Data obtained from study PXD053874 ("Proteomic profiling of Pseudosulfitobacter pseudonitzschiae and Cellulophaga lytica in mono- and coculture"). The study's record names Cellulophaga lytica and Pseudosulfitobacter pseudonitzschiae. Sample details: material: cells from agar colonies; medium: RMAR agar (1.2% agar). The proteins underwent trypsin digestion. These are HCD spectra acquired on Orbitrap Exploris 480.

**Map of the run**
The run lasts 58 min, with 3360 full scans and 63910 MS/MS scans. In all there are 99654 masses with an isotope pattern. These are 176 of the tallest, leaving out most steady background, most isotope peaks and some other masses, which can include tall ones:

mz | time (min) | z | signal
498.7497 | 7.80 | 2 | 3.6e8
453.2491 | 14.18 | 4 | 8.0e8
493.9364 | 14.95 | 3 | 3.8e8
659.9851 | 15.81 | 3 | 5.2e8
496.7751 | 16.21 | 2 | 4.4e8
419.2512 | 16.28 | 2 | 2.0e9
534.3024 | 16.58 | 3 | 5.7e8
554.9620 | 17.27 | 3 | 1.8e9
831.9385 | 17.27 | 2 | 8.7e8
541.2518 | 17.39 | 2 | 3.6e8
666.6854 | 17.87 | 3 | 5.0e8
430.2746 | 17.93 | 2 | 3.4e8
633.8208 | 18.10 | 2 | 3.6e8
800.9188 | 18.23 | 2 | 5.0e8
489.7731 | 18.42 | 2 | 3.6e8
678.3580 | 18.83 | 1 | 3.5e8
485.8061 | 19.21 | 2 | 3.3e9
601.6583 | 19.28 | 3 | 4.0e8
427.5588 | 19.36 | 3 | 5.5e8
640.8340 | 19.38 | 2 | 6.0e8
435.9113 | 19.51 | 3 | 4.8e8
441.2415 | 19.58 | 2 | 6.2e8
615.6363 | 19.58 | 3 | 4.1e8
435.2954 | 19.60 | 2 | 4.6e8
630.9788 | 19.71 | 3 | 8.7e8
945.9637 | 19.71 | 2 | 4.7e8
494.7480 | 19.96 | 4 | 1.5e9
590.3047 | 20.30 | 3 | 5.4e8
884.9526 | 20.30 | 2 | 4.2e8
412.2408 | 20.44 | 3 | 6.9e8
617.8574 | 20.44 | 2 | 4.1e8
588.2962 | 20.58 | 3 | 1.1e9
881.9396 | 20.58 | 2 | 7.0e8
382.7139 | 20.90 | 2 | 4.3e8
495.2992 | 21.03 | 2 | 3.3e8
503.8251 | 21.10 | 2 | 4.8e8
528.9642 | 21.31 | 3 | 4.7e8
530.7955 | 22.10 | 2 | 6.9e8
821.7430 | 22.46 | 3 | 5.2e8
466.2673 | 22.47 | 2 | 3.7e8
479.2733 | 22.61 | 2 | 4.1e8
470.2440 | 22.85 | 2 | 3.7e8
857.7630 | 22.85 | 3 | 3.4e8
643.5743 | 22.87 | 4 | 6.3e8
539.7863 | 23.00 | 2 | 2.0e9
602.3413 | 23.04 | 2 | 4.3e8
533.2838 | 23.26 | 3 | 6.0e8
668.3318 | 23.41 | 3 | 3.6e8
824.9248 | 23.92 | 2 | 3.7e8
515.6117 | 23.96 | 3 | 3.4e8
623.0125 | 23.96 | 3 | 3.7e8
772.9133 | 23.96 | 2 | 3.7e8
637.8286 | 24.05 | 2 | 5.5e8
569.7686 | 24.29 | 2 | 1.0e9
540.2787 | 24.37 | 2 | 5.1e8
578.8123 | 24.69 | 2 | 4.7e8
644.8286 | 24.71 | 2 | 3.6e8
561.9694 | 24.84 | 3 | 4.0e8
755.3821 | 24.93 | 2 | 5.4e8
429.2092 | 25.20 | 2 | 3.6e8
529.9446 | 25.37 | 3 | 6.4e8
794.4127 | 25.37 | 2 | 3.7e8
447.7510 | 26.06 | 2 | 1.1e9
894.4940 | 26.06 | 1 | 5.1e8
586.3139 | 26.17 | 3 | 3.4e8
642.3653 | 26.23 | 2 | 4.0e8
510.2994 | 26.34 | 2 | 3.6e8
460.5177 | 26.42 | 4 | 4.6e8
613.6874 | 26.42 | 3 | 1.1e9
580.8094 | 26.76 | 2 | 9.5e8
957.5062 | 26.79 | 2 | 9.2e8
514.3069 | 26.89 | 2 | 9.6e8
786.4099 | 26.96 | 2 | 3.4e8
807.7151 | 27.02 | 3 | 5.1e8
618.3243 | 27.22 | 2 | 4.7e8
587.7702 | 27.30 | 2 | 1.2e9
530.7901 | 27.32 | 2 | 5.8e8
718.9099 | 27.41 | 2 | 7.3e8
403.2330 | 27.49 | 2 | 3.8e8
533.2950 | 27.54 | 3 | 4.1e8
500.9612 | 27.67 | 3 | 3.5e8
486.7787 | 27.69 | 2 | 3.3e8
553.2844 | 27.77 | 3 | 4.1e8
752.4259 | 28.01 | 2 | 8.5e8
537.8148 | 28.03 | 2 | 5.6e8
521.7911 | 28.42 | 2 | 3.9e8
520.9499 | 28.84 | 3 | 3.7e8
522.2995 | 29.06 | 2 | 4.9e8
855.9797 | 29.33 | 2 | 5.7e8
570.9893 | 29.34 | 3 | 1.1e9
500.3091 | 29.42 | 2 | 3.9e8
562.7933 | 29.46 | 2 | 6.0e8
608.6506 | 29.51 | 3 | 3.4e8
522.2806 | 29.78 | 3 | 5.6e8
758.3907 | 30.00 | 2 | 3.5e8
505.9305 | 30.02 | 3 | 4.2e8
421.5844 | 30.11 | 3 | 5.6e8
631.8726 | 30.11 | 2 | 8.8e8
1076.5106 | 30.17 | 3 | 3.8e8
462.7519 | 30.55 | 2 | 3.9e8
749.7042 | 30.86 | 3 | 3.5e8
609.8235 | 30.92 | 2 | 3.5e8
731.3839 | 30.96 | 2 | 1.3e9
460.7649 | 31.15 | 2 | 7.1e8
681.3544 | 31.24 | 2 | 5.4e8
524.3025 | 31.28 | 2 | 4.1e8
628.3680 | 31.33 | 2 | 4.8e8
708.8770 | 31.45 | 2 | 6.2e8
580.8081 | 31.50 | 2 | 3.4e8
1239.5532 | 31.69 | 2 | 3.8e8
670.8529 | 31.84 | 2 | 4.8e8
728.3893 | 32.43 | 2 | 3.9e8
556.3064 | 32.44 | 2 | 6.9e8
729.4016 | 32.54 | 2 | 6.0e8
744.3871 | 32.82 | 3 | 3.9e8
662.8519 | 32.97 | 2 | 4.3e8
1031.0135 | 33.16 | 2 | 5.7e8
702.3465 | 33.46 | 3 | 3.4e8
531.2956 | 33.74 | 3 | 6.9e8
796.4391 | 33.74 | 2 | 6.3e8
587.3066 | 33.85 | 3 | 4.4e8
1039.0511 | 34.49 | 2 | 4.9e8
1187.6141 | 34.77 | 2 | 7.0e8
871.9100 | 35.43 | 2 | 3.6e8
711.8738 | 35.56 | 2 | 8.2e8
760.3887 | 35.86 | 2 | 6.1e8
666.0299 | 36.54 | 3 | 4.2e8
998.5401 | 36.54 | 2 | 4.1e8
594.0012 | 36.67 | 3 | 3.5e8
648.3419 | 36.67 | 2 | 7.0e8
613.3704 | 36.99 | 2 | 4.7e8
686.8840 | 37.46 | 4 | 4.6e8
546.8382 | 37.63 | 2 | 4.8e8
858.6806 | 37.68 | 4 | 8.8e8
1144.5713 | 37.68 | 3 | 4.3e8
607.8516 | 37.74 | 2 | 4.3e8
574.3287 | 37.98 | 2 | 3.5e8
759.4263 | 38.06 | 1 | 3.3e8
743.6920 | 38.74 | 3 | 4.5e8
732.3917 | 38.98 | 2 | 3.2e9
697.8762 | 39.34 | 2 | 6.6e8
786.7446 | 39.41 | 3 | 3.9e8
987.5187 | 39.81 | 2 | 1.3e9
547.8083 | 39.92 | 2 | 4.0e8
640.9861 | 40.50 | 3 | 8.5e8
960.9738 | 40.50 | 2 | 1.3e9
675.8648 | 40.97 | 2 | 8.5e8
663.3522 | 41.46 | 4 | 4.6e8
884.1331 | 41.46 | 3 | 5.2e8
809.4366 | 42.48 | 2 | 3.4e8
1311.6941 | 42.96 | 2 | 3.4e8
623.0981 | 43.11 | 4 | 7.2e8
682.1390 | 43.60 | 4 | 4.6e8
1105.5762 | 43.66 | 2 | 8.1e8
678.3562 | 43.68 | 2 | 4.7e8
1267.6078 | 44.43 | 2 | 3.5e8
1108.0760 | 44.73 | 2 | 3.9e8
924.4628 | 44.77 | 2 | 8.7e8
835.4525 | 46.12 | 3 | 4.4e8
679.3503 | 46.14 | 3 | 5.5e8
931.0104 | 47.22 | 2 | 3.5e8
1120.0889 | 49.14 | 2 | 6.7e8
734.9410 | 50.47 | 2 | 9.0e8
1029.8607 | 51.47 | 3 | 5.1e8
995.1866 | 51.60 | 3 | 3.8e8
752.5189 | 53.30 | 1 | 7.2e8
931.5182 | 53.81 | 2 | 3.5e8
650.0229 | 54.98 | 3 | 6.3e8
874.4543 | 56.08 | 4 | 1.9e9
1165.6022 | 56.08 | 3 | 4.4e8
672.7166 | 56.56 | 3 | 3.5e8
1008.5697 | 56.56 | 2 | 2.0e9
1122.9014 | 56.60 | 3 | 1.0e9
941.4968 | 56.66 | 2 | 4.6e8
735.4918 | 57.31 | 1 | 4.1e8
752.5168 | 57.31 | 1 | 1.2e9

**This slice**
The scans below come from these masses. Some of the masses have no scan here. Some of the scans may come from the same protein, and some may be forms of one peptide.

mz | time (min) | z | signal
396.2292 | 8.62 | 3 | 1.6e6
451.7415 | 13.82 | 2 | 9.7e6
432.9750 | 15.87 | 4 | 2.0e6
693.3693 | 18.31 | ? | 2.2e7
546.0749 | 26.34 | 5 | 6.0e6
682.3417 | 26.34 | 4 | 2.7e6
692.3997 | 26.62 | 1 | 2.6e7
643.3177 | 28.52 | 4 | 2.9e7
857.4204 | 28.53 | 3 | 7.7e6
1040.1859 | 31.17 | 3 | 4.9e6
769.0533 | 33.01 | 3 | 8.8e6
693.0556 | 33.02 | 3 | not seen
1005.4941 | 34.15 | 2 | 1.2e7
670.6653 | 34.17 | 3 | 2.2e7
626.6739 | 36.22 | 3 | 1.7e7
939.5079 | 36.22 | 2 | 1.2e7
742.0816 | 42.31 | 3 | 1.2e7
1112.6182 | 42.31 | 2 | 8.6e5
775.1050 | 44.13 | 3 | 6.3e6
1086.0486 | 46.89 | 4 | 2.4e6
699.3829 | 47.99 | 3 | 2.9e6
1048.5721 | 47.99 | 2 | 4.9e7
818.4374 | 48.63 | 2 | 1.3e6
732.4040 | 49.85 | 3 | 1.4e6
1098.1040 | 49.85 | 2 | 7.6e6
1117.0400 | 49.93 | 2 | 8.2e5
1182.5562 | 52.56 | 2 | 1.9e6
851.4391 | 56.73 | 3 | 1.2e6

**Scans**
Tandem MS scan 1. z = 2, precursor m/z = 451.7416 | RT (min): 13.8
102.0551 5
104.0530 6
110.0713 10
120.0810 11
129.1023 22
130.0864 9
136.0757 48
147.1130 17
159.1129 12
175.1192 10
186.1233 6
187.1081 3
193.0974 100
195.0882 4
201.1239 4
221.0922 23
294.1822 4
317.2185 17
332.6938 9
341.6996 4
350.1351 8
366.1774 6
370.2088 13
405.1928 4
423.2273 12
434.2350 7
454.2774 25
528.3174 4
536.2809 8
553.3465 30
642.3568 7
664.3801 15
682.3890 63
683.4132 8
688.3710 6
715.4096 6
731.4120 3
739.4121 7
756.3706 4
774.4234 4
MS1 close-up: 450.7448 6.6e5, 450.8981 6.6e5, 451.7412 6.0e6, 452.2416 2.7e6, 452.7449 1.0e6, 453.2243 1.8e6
Ions assigned: [(147.1130, "y1"), (317.2185, "y3"), (454.2774, "y4"), (553.3465, "y5"), (682.3890, "y6"), (341.6996, "y6 2+"), (423.2273, "y7 2+"), (221.0922, "b2"), (350.1351, "b3"), (756.3706, "b7"), (129.1023, "y1-H2O"), (130.0864, "y1-NH3"), (664.3801, "y6-H2O"), (332.6938, "y6-H2O 2+"), (193.0974, "a2"), (195.0882, "internal-HG"), (366.1774, "internal-EVH"), (102.0551, "Imm-E"), (110.0713, "Imm-H"), (136.0757, "Imm-Y")]
Putative peptide: GYEVHGLK (confidence 95%); else GYEVHGIK (confidence 5%)
The I/L forms fit the peaks equally well.
Source protein: GDP-mannose 4,6-dehydratase (gmd, F0R9U1)

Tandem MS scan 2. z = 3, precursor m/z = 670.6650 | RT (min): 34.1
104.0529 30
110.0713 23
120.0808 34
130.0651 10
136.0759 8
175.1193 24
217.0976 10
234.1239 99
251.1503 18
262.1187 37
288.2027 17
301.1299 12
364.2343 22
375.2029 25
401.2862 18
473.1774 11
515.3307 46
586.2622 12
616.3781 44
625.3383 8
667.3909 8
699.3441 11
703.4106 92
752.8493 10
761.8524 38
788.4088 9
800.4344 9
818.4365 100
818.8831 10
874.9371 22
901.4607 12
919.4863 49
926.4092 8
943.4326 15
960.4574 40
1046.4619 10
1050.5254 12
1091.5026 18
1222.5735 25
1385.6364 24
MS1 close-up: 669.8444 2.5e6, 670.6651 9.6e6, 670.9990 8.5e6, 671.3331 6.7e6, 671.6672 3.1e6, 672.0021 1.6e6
Ions assigned: [(175.1193, "y1"), (288.2027, "y2"), (401.2862, "y3"), (515.3307, "y4"), (616.3781, "y5"), (703.4106, "y6"), (818.4365, "y7"), (919.4863, "y8"), (1050.5254, "y9"), (1222.5735, "y11"), (1385.6364, "y12"), (761.8524, "y13 2+"), (874.9371, "y15 2+"), (262.1187, "b2"), (375.2029, "b3"), (788.4088, "b6"), (960.4574, "b8"), (1091.5026, "b9"), (752.8493, "y13-H2O 2+"), (943.4326, "b8-NH3"), (234.1239, "a2"), (251.1503, "internal-LH"), (301.1299, "internal-HY"), (364.2343, "internal-ILH"), (473.1774, "internal-HYGD"), (104.0529, "Imm-M"), (110.0713, "Imm-H"), (120.0808, "Imm-F"), (136.0759, "Imm-Y")]
Putative peptide: NFILHYGDMTDSTNLIR (confidence 99%)
Source protein: GDP-mannose 4,6-dehydratase (gmd, F0R9U1)

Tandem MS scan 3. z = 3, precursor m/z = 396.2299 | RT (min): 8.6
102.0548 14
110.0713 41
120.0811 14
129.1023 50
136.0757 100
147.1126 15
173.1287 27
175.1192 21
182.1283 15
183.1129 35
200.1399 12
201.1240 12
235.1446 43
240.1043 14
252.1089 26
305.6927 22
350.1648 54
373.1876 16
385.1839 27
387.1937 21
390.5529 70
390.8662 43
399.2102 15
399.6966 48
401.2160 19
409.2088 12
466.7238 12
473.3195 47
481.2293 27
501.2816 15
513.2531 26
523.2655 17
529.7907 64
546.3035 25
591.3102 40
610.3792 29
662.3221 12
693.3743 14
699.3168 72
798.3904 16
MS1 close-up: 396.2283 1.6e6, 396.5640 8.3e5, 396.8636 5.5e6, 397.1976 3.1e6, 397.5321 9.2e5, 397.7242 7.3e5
Ions assigned: [(175.1192, "y1"), (473.3195, "y4"), (610.3792, "y5"), (305.6927, "y5 2+"), (501.2816, "y8 2+"), (529.7907, "y9 2+"), (200.1399, "y3-NH3 2+"), (390.5529, "p-NH3 3+"), (102.0548, "Imm-E"), (110.0713, "Imm-H"), (136.0757, "Imm-Y")]
Putative peptide: KGYEVHGLKR (confidence 95%); else KGYEVHGIKR (confidence 5%)
The I/L forms fit the peaks equally well.
Source protein: GDP-mannose 4,6-dehydratase (gmd, F0R9U1)

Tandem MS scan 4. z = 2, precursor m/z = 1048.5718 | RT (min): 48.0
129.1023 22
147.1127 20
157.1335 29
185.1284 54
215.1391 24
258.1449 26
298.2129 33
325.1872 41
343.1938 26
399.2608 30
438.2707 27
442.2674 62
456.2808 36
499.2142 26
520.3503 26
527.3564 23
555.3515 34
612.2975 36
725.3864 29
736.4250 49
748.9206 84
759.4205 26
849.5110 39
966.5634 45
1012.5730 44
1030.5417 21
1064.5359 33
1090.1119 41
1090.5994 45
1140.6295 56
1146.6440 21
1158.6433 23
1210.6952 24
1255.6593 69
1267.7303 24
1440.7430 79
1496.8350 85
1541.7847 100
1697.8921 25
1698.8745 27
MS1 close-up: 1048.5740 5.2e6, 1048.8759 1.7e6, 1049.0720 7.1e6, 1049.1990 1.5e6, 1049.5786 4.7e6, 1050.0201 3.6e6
Ions assigned: [(147.1127, "y1"), (520.3503, "y4"), (736.4250, "y6"), (849.5110, "y7"), (1012.5730, "y8"), (1140.6295, "y10"), (1255.6593, "y11"), (1440.7430, "y13"), (1541.7847, "y14"), (1697.8921, "y16"), (185.1284, "b2"), (298.2129, "b3"), (399.2608, "b4"), (456.2808, "b5"), (555.3515, "b6"), (129.1023, "y1-H2O"), (438.2707, "b5-H2O"), (157.1335, "a2"), (527.3564, "a6"), (215.1391, "internal-IT"), (258.1449, "internal-TGV")]
Putative peptide: ALITGVTGQDGAYLSEFLLK (confidence 99%)
Source protein: GDP-mannose 4,6-dehydratase (gmd, F0R9U1)

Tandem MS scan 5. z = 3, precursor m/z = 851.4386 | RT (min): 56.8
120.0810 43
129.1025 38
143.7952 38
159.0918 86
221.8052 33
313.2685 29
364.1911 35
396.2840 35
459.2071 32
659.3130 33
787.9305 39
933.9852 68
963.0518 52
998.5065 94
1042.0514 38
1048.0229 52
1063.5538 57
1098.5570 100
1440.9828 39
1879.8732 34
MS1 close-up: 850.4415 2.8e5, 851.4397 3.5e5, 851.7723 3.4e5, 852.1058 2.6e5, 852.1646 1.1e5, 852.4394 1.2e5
Ions assigned: [(1063.5538, "y9"), (787.9305, "y14 2+"), (933.9852, "y16 2+"), (998.5065, "y17 2+"), (1098.5570, "y19 2+"), (129.1025, "y1-H2O"), (159.0918, "Imm-W")]
Putative peptide: LGWTVEYELADLVKDMVQSDLK (confidence 90%)
Source protein: GDP-mannose 4,6-dehydratase (gmd, F0R9U1)

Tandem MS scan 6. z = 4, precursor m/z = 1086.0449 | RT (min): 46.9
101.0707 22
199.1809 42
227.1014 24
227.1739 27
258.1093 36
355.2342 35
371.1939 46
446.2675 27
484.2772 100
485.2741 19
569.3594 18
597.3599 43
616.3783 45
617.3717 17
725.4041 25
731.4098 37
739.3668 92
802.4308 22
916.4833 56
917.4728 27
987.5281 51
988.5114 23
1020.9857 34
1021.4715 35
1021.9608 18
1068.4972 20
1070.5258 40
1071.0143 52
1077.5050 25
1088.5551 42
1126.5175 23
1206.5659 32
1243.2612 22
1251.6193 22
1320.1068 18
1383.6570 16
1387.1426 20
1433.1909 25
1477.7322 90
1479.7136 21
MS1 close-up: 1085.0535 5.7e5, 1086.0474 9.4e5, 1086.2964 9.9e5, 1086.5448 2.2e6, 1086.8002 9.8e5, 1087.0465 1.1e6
Ions assigned: [(446.2675, "y4"), (616.3783, "y6"), (731.4098, "y7"), (802.4308, "y8"), (916.4833, "y9"), (987.5281, "y10"), (1088.5551, "y11"), (1251.6193, "y12"), (1477.7322, "y14"), (739.3668, "y14 2+"), (227.1739, "b2"), (355.2342, "b3"), (484.2772, "b4"), (597.3599, "b5"), (199.1809, "a2"), (227.1014, "internal-PE"), (258.1093, "internal-QE"), (371.1939, "internal-IQE"), (101.0707, "Imm-Q")]
Putative peptide: LIQEIQPDEIYNLAAMSHVHVSFEVPEYTANADGIGTLR (confidence 90%)
Source protein: GDP-mannose 4,6-dehydratase (gmd, F0R9U1)

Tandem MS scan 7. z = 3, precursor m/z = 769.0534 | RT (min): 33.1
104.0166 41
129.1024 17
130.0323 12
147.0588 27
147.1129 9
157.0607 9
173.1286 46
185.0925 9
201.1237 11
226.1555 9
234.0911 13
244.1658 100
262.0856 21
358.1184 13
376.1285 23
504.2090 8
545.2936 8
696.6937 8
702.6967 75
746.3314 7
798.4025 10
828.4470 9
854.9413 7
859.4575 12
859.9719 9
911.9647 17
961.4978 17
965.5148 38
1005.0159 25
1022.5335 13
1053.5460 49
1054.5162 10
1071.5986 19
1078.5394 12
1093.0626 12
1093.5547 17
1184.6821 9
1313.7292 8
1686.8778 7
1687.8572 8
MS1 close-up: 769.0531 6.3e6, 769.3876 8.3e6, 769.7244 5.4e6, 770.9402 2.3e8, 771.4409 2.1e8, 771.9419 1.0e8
Ions assigned: [(147.1129, "y1"), (244.1658, "y2"), (545.2936, "y5"), (1071.5986, "y10"), (1184.6821, "y11"), (1313.7292, "y12"), (965.5148, "y17 2+"), (1022.5335, "y18 2+"), (262.0856, "b2"), (376.1285, "b3"), (129.1024, "y1-H2O"), (226.1555, "y2-H2O"), (358.1184, "b3-H2O"), (147.0588, "a1"), (234.0911, "a2"), (173.1286, "internal-LS-CO"), (201.1237, "internal-LS"), (504.2090, "internal-PDYQ"), (746.3314, "internal-PDYQLE")]
Putative peptide: C[+71.0371]SNPDYQLEIGKEVLSVDPK (confidence 90%)
Source protein: GDP-mannose 4,6-dehydratase (gmd, F0R9U1)

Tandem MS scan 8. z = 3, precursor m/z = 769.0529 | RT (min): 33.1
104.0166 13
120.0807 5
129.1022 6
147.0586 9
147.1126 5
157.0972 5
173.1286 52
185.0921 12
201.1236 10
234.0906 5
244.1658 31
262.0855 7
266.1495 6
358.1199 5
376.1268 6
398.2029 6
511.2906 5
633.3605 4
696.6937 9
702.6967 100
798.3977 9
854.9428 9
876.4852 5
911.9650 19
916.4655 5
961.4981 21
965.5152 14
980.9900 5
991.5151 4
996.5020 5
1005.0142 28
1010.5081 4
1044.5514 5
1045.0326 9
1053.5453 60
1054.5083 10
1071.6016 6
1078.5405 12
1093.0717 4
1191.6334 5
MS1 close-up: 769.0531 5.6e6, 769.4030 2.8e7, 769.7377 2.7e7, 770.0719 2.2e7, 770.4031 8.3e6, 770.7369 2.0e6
The same precursor as scan 7 and at about the same time. Recurring here: scan 7's b2, b3, y1, y2, y10 and y17 2+.
Ions assigned: [(147.1126, "y1"), (244.1658, "y2"), (1071.6016, "y10"), (965.5152, "y17 2+"), (262.0855, "b2"), (376.1268, "b3"), (129.1022, "y1-H2O"), (358.1199, "b3-H2O"), (147.0586, "a1"), (234.0906, "a2")]
Putative peptide: C[+71.0371]SNPDYQLEIGKEVLSVDPK (confidence 90%)
Source protein: GDP-mannose 4,6-dehydratase (gmd, F0R9U1)

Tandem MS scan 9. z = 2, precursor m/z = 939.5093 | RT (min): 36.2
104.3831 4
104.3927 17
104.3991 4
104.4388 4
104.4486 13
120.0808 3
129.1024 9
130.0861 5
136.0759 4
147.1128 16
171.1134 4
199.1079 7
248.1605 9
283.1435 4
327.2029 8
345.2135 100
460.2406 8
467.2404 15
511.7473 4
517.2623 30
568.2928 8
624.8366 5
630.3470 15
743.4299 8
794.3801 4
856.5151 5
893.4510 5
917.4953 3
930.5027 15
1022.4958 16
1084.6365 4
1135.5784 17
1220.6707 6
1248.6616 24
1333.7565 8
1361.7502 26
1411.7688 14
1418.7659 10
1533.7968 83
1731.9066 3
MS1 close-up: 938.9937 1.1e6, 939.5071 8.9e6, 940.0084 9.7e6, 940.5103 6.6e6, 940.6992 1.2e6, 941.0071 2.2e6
Ions assigned: [(147.1128, "y1"), (248.1605, "y2"), (345.2135, "y3"), (460.2406, "y4"), (517.2623, "y5"), (630.3470, "y6"), (743.4299, "y7"), (856.5151, "y8"), (1411.7688, "y13"), (467.2404, "b3"), (794.3801, "b6"), (893.4510, "b7"), (1022.4958, "b8"), (511.7473, "b8 2+"), (1135.5784, "b9"), (568.2928, "b9 2+"), (1248.6616, "b10"), (624.8366, "b10 2+"), (1361.7502, "b11"), (1418.7659, "b12"), (1533.7968, "b13"), (1731.9066, "b15"), (129.1024, "y1-H2O"), (130.0861, "y1-NH3"), (327.2029, "y3-H2O"), (283.1435, "a2"), (1220.6707, "a10"), (1333.7565, "a11"), (930.5027, "p-H2O 2+"), (171.1134, "internal-IG"), (199.1079, "internal-PT"), (120.0808, "Imm-F"), (136.0759, "Imm-Y")]
Putative peptide: YFRPTEVELLIGDPTK (confidence 99%)
Source protein: GDP-mannose 4,6-dehydratase (gmd, F0R9U1)

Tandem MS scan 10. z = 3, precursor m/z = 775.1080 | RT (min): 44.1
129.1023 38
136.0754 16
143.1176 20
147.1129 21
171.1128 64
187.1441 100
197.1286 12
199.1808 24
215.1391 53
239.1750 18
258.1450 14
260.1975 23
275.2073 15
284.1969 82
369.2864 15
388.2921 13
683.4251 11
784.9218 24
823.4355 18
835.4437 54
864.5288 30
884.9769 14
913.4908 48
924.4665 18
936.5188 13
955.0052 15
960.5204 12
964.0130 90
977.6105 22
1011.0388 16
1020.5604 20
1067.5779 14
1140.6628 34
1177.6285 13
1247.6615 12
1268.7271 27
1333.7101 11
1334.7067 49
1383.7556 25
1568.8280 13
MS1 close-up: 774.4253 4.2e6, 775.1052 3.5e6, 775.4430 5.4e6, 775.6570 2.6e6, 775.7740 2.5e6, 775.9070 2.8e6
Ions assigned: [(147.1129, "y1"), (275.2073, "y2"), (388.2921, "y3"), (864.5288, "y7"), (977.6105, "y8"), (1140.6628, "y9"), (1268.7271, "y11"), (1383.7556, "y12"), (1568.8280, "y14"), (784.9218, "y14 2+"), (835.4437, "y15 2+"), (884.9769, "y16 2+"), (913.4908, "y17 2+"), (964.0130, "y18 2+"), (1020.5604, "y19 2+"), (171.1128, "b2"), (284.1969, "b3"), (129.1023, "y1-H2O"), (955.0052, "y18-H2O 2+"), (143.1176, "a2"), (187.1441, "internal-IT-CO"), (197.1286, "internal-IT-H2O"), (215.1391, "internal-IT"), (258.1450, "internal-TGV"), (136.0754, "Imm-Y")]
Putative peptide: VALITGVTGQDGAYLSEFLLKK (confidence 90%)
Source protein: GDP-mannose 4,6-dehydratase (gmd, F0R9U1)

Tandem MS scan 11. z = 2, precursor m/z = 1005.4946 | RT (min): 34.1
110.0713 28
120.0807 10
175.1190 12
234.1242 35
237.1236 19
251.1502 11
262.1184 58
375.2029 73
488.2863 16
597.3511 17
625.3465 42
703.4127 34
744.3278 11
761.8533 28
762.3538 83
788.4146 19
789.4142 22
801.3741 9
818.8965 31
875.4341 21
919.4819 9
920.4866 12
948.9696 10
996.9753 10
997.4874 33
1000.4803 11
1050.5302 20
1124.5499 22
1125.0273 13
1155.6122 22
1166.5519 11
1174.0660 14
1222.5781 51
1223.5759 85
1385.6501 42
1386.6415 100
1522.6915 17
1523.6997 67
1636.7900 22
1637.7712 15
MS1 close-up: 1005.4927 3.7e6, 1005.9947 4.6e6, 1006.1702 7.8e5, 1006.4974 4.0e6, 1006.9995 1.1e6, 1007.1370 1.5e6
Same neutral mass as scan 2, at another charge and at about the same time. Recurring here: scan 2's b6, y1, y6, y8, y9, y11, y12 and y13 2+.
Ions assigned: [(175.1190, "y1"), (703.4127, "y6"), (919.4819, "y8"), (1050.5302, "y9"), (1222.5781, "y11"), (1385.6501, "y12"), (1522.6915, "y13"), (761.8533, "y13 2+"), (262.1184, "b2"), (375.2029, "b3"), (488.2863, "b4"), (625.3465, "b5"), (788.4146, "b6"), (234.1242, "a2"), (597.3511, "a5"), (996.9753, "p-NH3 2+"), (251.1502, "internal-LH"), (110.0713, "Imm-H"), (120.0807, "Imm-F")]
Putative peptide: NFILHYGDMTDSTNLIR (confidence 99%)
Source protein: GDP-mannose 4,6-dehydratase (gmd, F0R9U1)

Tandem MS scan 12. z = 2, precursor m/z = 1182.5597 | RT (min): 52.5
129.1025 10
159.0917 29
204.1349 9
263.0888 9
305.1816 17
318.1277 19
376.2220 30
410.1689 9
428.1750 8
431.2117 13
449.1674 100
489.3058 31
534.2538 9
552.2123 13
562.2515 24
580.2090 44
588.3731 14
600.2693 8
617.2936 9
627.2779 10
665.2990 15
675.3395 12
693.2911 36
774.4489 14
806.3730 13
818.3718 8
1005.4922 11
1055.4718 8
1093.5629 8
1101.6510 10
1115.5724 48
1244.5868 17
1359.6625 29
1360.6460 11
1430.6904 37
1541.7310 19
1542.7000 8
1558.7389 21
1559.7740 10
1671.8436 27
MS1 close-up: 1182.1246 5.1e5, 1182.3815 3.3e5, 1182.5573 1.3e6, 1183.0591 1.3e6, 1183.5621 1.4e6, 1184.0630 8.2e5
Ions assigned: [(204.1349, "y2"), (305.1816, "y3"), (376.2220, "y4"), (489.3058, "y5"), (588.3731, "y6"), (774.4489, "y7"), (1115.5724, "y10"), (1359.6625, "y12"), (1430.6904, "y13"), (1558.7389, "y14"), (1671.8436, "y15"), (263.0888, "b2"), (449.1674, "b3"), (580.2090, "b4"), (693.2911, "b5"), (806.3730, "b6"), (129.1025, "y1-H2O"), (1541.7310, "y14-NH3"), (552.2123, "a4"), (665.2990, "a5"), (318.1277, "internal-MW"), (431.2117, "internal-WMI"), (562.2515, "internal-MWMI"), (627.2779, "internal-PEDWV"), (159.0917, "Imm-W")]
Putative peptide: MMWMILQADEPEDWVIATGK (confidence 99%)
Source protein: GDP-mannose 4,6-dehydratase (gmd, F0R9U1)

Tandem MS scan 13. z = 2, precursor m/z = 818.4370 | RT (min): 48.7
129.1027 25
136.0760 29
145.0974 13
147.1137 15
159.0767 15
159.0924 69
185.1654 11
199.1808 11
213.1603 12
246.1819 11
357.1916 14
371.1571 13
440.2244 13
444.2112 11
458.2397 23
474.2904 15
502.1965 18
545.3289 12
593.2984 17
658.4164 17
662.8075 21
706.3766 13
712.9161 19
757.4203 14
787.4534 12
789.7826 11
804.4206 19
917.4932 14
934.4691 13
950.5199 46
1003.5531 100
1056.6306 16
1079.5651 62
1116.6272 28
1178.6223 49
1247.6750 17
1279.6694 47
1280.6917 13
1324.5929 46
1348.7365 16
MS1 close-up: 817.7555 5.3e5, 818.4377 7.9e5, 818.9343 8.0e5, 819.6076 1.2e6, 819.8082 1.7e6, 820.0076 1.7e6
Ions assigned: [(147.1137, "y1"), (246.1819, "y2"), (474.2904, "y4"), (545.3289, "y5"), (658.4164, "y6"), (787.4534, "y7"), (950.5199, "y8"), (1079.5651, "y9"), (1178.6223, "y10"), (1279.6694, "y11"), (357.1916, "b3"), (458.2397, "b4"), (129.1027, "y1-H2O"), (440.2244, "b4-H2O"), (185.1654, "internal-LV-CO"), (213.1603, "internal-LV"), (136.0760, "Imm-Y"), (159.0924, "Imm-W")]
Putative peptide: LGWTVEYELADLVK (confidence 99%)
Source protein: GDP-mannose 4,6-dehydratase (gmd, F0R9U1)
Probably co-isolated: SAETMLPTVISMLDK (2+), giving b2 159.0767, y5 593.2984, y6 706.3766, y9 1003.5531, y10 1116.6272, y11 1247.6750

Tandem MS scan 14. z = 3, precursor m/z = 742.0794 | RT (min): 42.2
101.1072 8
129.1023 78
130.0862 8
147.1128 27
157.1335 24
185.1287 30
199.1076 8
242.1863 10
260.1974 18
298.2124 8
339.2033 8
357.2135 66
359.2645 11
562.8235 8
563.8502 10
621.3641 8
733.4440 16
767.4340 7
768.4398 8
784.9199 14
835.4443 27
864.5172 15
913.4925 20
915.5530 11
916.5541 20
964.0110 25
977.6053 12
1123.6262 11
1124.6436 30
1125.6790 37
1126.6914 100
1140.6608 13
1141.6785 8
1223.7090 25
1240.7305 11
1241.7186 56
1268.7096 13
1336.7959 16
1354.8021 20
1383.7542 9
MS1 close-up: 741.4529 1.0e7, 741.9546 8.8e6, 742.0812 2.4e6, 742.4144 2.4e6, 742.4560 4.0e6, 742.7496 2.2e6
Against scan 10, the neutral mass is about 99.09 Da lighter. Recurring here: scan 10's y7, y8, y9, y12, y14 2+, y15 2+, y17 2+ and y18 2+.
Ions assigned: [(147.1128, "y1"), (864.5172, "y7"), (977.6053, "y8"), (1140.6608, "y9"), (1383.7542, "y12"), (784.9199, "y14 2+"), (835.4443, "y15 2+"), (913.4925, "y17 2+"), (964.0110, "y18 2+"), (185.1287, "b2"), (298.2124, "b3"), (129.1023, "y1-H2O"), (130.0862, "y1-NH3"), (157.1335, "a2"), (101.1072, "Imm-K")]
Putative peptide: ALITGVTGQDGAYLSEFLLKK (confidence 98%)
Source protein: GDP-mannose 4,6-dehydratase (gmd, F0R9U1)

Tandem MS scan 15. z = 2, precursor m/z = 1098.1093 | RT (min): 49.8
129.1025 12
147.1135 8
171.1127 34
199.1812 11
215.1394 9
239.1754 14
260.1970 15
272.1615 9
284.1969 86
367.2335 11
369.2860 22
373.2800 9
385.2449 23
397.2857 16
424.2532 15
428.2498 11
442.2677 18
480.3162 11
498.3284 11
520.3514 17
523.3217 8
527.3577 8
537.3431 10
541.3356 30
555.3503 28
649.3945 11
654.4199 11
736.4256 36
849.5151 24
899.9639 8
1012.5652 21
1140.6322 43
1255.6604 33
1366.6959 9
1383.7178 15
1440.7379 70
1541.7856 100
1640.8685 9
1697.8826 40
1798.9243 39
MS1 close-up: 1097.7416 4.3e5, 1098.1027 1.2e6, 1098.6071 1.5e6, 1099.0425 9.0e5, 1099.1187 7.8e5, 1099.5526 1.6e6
Compared with scan 4, the neutral mass is about 99.08 Da heavier. The peaks in common include that scan's y6, y7, y8, y10, y11, y13, y14 and y16. Shifted by that mass: that scan's b2 to 284.1969 (b3 here), b3 to 397.2857 (b4 here), b4 to 498.3284 (b5 here), b5 to 555.3503 (b6 here), b6 to 654.4199 (b7 here).
Ions assigned: [(147.1135, "y1"), (260.1970, "y2"), (373.2800, "y3"), (520.3514, "y4"), (649.3945, "y5"), (736.4256, "y6"), (849.5151, "y7"), (1012.5652, "y8"), (1140.6322, "y10"), (1255.6604, "y11"), (1383.7178, "y12"), (1440.7379, "y13"), (1541.7856, "y14"), (1640.8685, "y15"), (1697.8826, "y16"), (1798.9243, "y17"), (899.9639, "y17 2+"), (171.1127, "b2"), (284.1969, "b3"), (397.2857, "b4"), (498.3284, "b5"), (555.3503, "b6"), (654.4199, "b7"), (129.1025, "y1-H2O"), (1366.6959, "y12-NH3"), (480.3162, "b5-H2O"), (537.3431, "b6-H2O"), (369.2860, "a4"), (527.3577, "a6"), (215.1394, "internal-IT"), (272.1615, "internal-ITG"), (385.2449, "internal-LITG")]
Putative peptide: VALITGVTGQDGAYLSEFLLK (confidence 99%)
Source protein: GDP-mannose 4,6-dehydratase (gmd, F0R9U1)

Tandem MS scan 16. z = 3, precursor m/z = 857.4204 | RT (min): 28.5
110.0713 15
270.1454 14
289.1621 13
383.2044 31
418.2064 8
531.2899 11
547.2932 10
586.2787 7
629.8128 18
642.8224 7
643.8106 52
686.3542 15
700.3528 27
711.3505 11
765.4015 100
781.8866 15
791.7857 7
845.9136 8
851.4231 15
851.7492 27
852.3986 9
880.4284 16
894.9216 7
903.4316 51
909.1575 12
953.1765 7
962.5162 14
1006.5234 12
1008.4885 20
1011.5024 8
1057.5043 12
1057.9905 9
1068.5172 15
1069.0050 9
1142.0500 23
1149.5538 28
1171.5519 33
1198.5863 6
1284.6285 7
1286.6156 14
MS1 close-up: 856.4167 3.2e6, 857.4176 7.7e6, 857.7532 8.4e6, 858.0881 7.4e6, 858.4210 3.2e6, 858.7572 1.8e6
Ions assigned: [(289.1621, "y2"), (418.2064, "y3"), (531.2899, "y4"), (765.4015, "y6"), (383.2044, "y6 2+"), (880.4284, "y7"), (1008.4885, "y8"), (1171.5519, "y9"), (586.2787, "y9 2+"), (1284.6285, "y10"), (642.8224, "y10 2+"), (711.3505, "y11 2+"), (1011.5024, "y16 2+"), (1068.5172, "y17 2+"), (1142.0500, "y18 2+"), (1149.5538, "b10"), (1286.6156, "b11"), (643.8106, "b11 2+"), (700.3528, "b12 2+"), (781.8866, "b13 2+"), (845.9136, "b14 2+"), (903.4316, "b15 2+"), (270.1454, "b3-H2O"), (894.9216, "b15-NH3 2+"), (851.4231, "p-H2O 3+"), (851.7492, "p-NH3 3+"), (110.0713, "Imm-H")]
Putative peptide: SSLFNTDRIDHLYQDPHIENR (confidence 99%)
Source protein: GDP-mannose 4,6-dehydratase (gmd, F0R9U1)

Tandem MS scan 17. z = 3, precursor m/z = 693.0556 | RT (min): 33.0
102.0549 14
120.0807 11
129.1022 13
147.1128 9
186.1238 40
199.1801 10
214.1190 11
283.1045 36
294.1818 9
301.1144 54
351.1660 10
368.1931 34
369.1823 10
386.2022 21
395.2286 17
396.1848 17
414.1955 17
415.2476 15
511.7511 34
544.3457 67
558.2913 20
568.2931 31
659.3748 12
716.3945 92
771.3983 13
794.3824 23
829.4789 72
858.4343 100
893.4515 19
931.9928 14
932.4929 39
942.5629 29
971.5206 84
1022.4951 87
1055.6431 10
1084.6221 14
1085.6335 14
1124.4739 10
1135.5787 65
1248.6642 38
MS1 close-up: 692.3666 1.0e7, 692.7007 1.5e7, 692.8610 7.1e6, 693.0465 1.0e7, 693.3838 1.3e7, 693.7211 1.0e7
Relative to scan 9, this peptide measures about 199.14 Da heavier. Shared peaks include scan 9's b6, b7, b8, b8 2+, b9, b9 2+, b10 and y1. Moved by the same mass: scan 9's y3 to 544.3457 (y5 here), y4 to 659.3748 (y6 here), y5 to 716.3945 (y7 here), y6 to 829.4789 (y8 here), y7 to 942.5629 (y9 here).
Ions assigned: [(147.1128, "y1"), (544.3457, "y5"), (659.3748, "y6"), (716.3945, "y7"), (829.4789, "y8"), (415.2476, "y8 2+"), (942.5629, "y9"), (1055.6431, "y10"), (794.3824, "b6"), (893.4515, "b7"), (1022.4951, "b8"), (511.7511, "b8 2+"), (1135.5787, "b9"), (568.2931, "b9 2+"), (1248.6642, "b10"), (129.1022, "y1-H2O"), (102.0549, "Imm-E"), (120.0807, "Imm-F")]
Putative peptide: YFRPTEVELLIGDPTKAK (confidence 90%)
Source protein: GDP-mannose 4,6-dehydratase (gmd, F0R9U1)
Probably co-isolated: EGNIISNVYTFK (2+), giving y2 294.1818, b3 301.1144, y3 395.2286, b4 414.1955, y4 558.2913, y7 858.4343, y8 971.5206

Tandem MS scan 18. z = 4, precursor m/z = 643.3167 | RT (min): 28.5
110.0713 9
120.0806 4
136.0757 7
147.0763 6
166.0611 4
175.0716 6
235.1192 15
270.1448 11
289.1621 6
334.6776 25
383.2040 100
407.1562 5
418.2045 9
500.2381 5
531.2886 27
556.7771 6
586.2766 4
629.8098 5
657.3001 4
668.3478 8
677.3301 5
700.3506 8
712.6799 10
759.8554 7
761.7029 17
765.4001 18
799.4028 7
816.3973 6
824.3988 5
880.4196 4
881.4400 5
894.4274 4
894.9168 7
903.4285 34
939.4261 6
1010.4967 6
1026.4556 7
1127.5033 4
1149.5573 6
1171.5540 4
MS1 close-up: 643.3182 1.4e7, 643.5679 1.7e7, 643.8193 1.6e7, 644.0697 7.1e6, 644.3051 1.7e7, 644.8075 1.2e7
Same neutral mass as scan 16, at another charge and at about the same time. The peaks in common include that scan's y2, y3, y4, y6, y6 2+, y7, y9 and y9 2+.
Ions assigned: [(289.1621, "y2"), (418.2045, "y3"), (531.2886, "y4"), (668.3478, "y5"), (334.6776, "y5 2+"), (765.4001, "y6"), (383.2040, "y6 2+"), (880.4196, "y7"), (1171.5540, "y9"), (586.2766, "y9 2+"), (712.6799, "y17 3+"), (761.7029, "y18 3+"), (799.4028, "y19 3+"), (175.0716, "b2"), (1149.5573, "b10"), (700.3506, "b12 2+"), (903.4285, "b15 2+"), (759.8554, "y12-H2O 2+"), (816.3973, "y13-H2O 2+"), (270.1448, "b3-H2O"), (894.4274, "b15-H2O 2+"), (894.9168, "b15-NH3 2+"), (147.0763, "a2"), (235.1192, "internal-PH"), (407.1562, "internal-YQD"), (110.0713, "Imm-H"), (120.0806, "Imm-F"), (136.0757, "Imm-Y")]
Putative peptide: SSLFNTDRIDHLYQDPHIENR (confidence 99%)
Source protein: GDP-mannose 4,6-dehydratase (gmd, F0R9U1)

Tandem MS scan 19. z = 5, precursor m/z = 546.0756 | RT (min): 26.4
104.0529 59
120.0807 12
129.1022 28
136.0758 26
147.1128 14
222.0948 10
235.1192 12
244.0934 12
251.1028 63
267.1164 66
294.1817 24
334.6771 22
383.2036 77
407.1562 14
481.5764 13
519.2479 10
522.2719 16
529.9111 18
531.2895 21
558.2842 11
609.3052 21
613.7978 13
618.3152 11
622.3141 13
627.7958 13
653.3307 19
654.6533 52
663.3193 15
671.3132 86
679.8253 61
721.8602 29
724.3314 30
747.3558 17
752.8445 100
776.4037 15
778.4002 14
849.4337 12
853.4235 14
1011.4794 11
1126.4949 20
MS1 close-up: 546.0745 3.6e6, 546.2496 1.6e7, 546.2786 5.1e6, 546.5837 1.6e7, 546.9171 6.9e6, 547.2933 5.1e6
Relative to scan 16, this peptide measures about 156.10 Da heavier. Shared peaks include that scan's y4 and y6 2+. Moved by the same mass, divided by the ion's charge: that scan's b11 2+ to 721.8602 (b12 2+ here), b12 2+ to 778.4002 (b13 2+ here).
Ions assigned: [(531.2895, "y4"), (334.6771, "y5 2+"), (383.2036, "y6 2+"), (653.3307, "b11 2+"), (721.8602, "b12 2+"), (481.5764, "b12 3+"), (778.4002, "b13 2+"), (654.6533, "b16 3+"), (407.1562, "internal-YQD"), (120.0807, "Imm-F"), (136.0758, "Imm-Y")]
Putative peptide: RSSLFNTDRIDHLYQDPHIENR (confidence 90%)
Source protein: GDP-mannose 4,6-dehydratase (gmd, F0R9U1)

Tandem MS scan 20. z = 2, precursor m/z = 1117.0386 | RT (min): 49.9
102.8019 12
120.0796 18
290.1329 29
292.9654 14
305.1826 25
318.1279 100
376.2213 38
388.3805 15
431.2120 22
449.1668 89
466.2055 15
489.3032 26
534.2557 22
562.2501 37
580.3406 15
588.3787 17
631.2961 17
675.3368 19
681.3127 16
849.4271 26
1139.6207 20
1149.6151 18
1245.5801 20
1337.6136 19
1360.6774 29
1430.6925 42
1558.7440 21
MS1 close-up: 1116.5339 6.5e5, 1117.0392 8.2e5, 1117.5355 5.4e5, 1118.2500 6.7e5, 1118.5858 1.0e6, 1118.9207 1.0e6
Compared with scan 12, this peptide measures about 131.04 Da lighter. Shared peaks include that scan's y3, y4, y5, y6, y13 and y14. Moved by the same mass: that scan's b3 to 318.1279 (b2 here), b4 to 449.1668 (b3 here), b5 to 562.2501 (b4 here), b6 to 675.3368 (b5 here).
Ions assigned: [(305.1826, "y3"), (376.2213, "y4"), (489.3032, "y5"), (588.3787, "y6"), (1430.6925, "y13"), (1558.7440, "y14"), (318.1279, "b2"), (449.1668, "b3"), (562.2501, "b4"), (675.3368, "b5"), (290.1329, "a2"), (534.2557, "a4"), (431.2120, "internal-WMI")]
Putative peptide: MWMILQADEPEDWVIATGK (confidence 99%)
Source protein: GDP-mannose 4,6-dehydratase (gmd, F0R9U1)

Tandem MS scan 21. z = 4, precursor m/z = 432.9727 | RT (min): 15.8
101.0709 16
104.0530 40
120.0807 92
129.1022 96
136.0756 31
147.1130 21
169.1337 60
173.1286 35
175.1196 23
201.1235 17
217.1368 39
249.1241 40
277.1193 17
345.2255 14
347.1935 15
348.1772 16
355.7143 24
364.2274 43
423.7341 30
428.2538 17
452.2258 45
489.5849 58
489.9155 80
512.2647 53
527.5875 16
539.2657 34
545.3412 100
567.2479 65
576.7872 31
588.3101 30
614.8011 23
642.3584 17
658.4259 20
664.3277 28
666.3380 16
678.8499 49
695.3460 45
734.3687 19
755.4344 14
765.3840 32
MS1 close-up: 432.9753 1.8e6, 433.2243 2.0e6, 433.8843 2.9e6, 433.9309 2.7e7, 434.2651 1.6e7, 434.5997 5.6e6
Ions assigned: [(175.1196, "y1"), (452.2258, "y4"), (567.2479, "y5"), (695.3460, "y6"), (348.1772, "y6 2+"), (614.8011, "y10 2+"), (678.8499, "y11 2+"), (539.2657, "y13 3+"), (734.3687, "y12-NH3 2+"), (217.1368, "a2"), (101.0709, "Imm-Q"), (104.0530, "Imm-M"), (136.0756, "Imm-Y")]
Putative peptide: LMQKEQYLKDGGYR (confidence 90%)
Source protein: GDP-mannose 4,6-dehydratase (gmd, F0R9U1)
Probably co-isolated: KKEQQILSIGR (3+), giving y3 345.2255, y5 545.3412, b5 642.3584, y6 658.4259

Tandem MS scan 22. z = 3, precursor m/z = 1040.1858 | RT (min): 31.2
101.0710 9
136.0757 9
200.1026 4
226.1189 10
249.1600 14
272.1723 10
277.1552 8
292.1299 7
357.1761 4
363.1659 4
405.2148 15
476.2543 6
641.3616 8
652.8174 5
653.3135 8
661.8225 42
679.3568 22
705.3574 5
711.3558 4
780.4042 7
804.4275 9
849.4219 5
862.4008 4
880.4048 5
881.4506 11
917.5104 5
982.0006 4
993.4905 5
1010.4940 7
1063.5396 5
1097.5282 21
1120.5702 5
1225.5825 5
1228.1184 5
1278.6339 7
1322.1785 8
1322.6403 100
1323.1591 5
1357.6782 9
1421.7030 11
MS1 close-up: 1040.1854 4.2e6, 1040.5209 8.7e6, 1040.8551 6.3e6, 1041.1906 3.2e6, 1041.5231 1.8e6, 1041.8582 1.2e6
Ions assigned: [(272.1723, "y2"), (679.3568, "y5"), (780.4042, "y6"), (881.4506, "y7"), (1010.4940, "y8"), (1097.5282, "y9"), (1225.5825, "y10"), (1322.6403, "y11"), (661.8225, "y11 2+"), (1421.7030, "y12"), (711.3558, "y12 2+"), (982.0006, "y17 2+"), (1063.5396, "y18 2+"), (1228.1184, "y21 2+"), (1278.6339, "y22 2+"), (1357.6782, "y24 2+"), (277.1552, "b2"), (405.2148, "b3"), (476.2543, "b4"), (880.4048, "b8"), (993.4905, "b9"), (849.4219, "b15 2+"), (652.8174, "y11-H2O 2+"), (653.3135, "y11-NH3 2+"), (862.4008, "b8-H2O"), (249.1600, "a2"), (200.1026, "internal-QA"), (226.1189, "internal-PQ"), (292.1299, "internal-YQ"), (357.1761, "internal-VQE"), (363.1659, "internal-YQA"), (101.0710, "Imm-Q"), (136.0757, "Imm-Y")]
Putative peptide: IYQASTSELYGKVQEVPQSETTPFYPR (confidence 99%)
Source protein: GDP-mannose 4,6-dehydratase (gmd, F0R9U1)

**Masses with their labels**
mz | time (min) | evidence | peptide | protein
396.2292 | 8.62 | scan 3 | KGYEVHGLKR | gmd
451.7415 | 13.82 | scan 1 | GYEVHGLK | gmd
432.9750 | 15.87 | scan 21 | LMQKEQYLKDGGYR | gmd
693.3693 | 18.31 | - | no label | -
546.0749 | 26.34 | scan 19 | RSSLFNTDRIDHLYQDPHIENR | gmd
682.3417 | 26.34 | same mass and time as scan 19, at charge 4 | RSSLFNTDRIDHLYQDPHIENR | gmd
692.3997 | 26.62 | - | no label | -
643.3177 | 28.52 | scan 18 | SSLFNTDRIDHLYQDPHIENR | gmd
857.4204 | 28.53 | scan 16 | SSLFNTDRIDHLYQDPHIENR | gmd
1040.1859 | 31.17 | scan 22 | IYQASTSELYGKVQEVPQSETTPFYPR | gmd
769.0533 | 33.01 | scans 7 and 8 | C[+71.0371]SNPDYQLEIGKEVLSVDPK | gmd
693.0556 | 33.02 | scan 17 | YFRPTEVELLIGDPTKAK | gmd
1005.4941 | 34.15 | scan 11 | NFILHYGDMTDSTNLIR | gmd
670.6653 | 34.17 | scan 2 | NFILHYGDMTDSTNLIR | gmd
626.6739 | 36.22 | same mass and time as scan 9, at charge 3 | YFRPTEVELLIGDPTK | gmd
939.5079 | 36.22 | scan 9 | YFRPTEVELLIGDPTK | gmd
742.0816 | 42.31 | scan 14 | ALITGVTGQDGAYLSEFLLKK | gmd
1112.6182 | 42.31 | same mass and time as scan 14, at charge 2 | ALITGVTGQDGAYLSEFLLKK | gmd
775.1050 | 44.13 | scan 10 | VALITGVTGQDGAYLSEFLLKK | gmd
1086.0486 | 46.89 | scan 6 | LIQEIQPDEIYNLAAMSHVHVSFEVPEYTANADGIGTLR | gmd
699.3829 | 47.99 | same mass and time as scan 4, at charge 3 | ALITGVTGQDGAYLSEFLLK | gmd
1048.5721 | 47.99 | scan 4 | ALITGVTGQDGAYLSEFLLK | gmd
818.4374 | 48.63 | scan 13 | LGWTVEYELADLVK | gmd
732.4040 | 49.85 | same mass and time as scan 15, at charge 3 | VALITGVTGQDGAYLSEFLLK | gmd
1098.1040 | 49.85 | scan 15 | VALITGVTGQDGAYLSEFLLK | gmd
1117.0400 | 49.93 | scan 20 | MWMILQADEPEDWVIATGK | gmd
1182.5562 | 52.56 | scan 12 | MMWMILQADEPEDWVIATGK | gmd
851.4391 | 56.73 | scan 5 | LGWTVEYELADLVKDMVQSDLK | gmd

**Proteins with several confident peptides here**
- Scans 1, 2, 3, 4, 5, 6, 7, 8, 9, 10, 11, 12, 13, 14, 15, 16, 17, 18, 19, 20, 21 and 22: 19 peptides of GDP-mannose 4,6-dehydratase (gmd, F0R9U1). These scans cover residues 6-114, 130-156, 238-257, 292-329 and 332-367 of its 373 residues.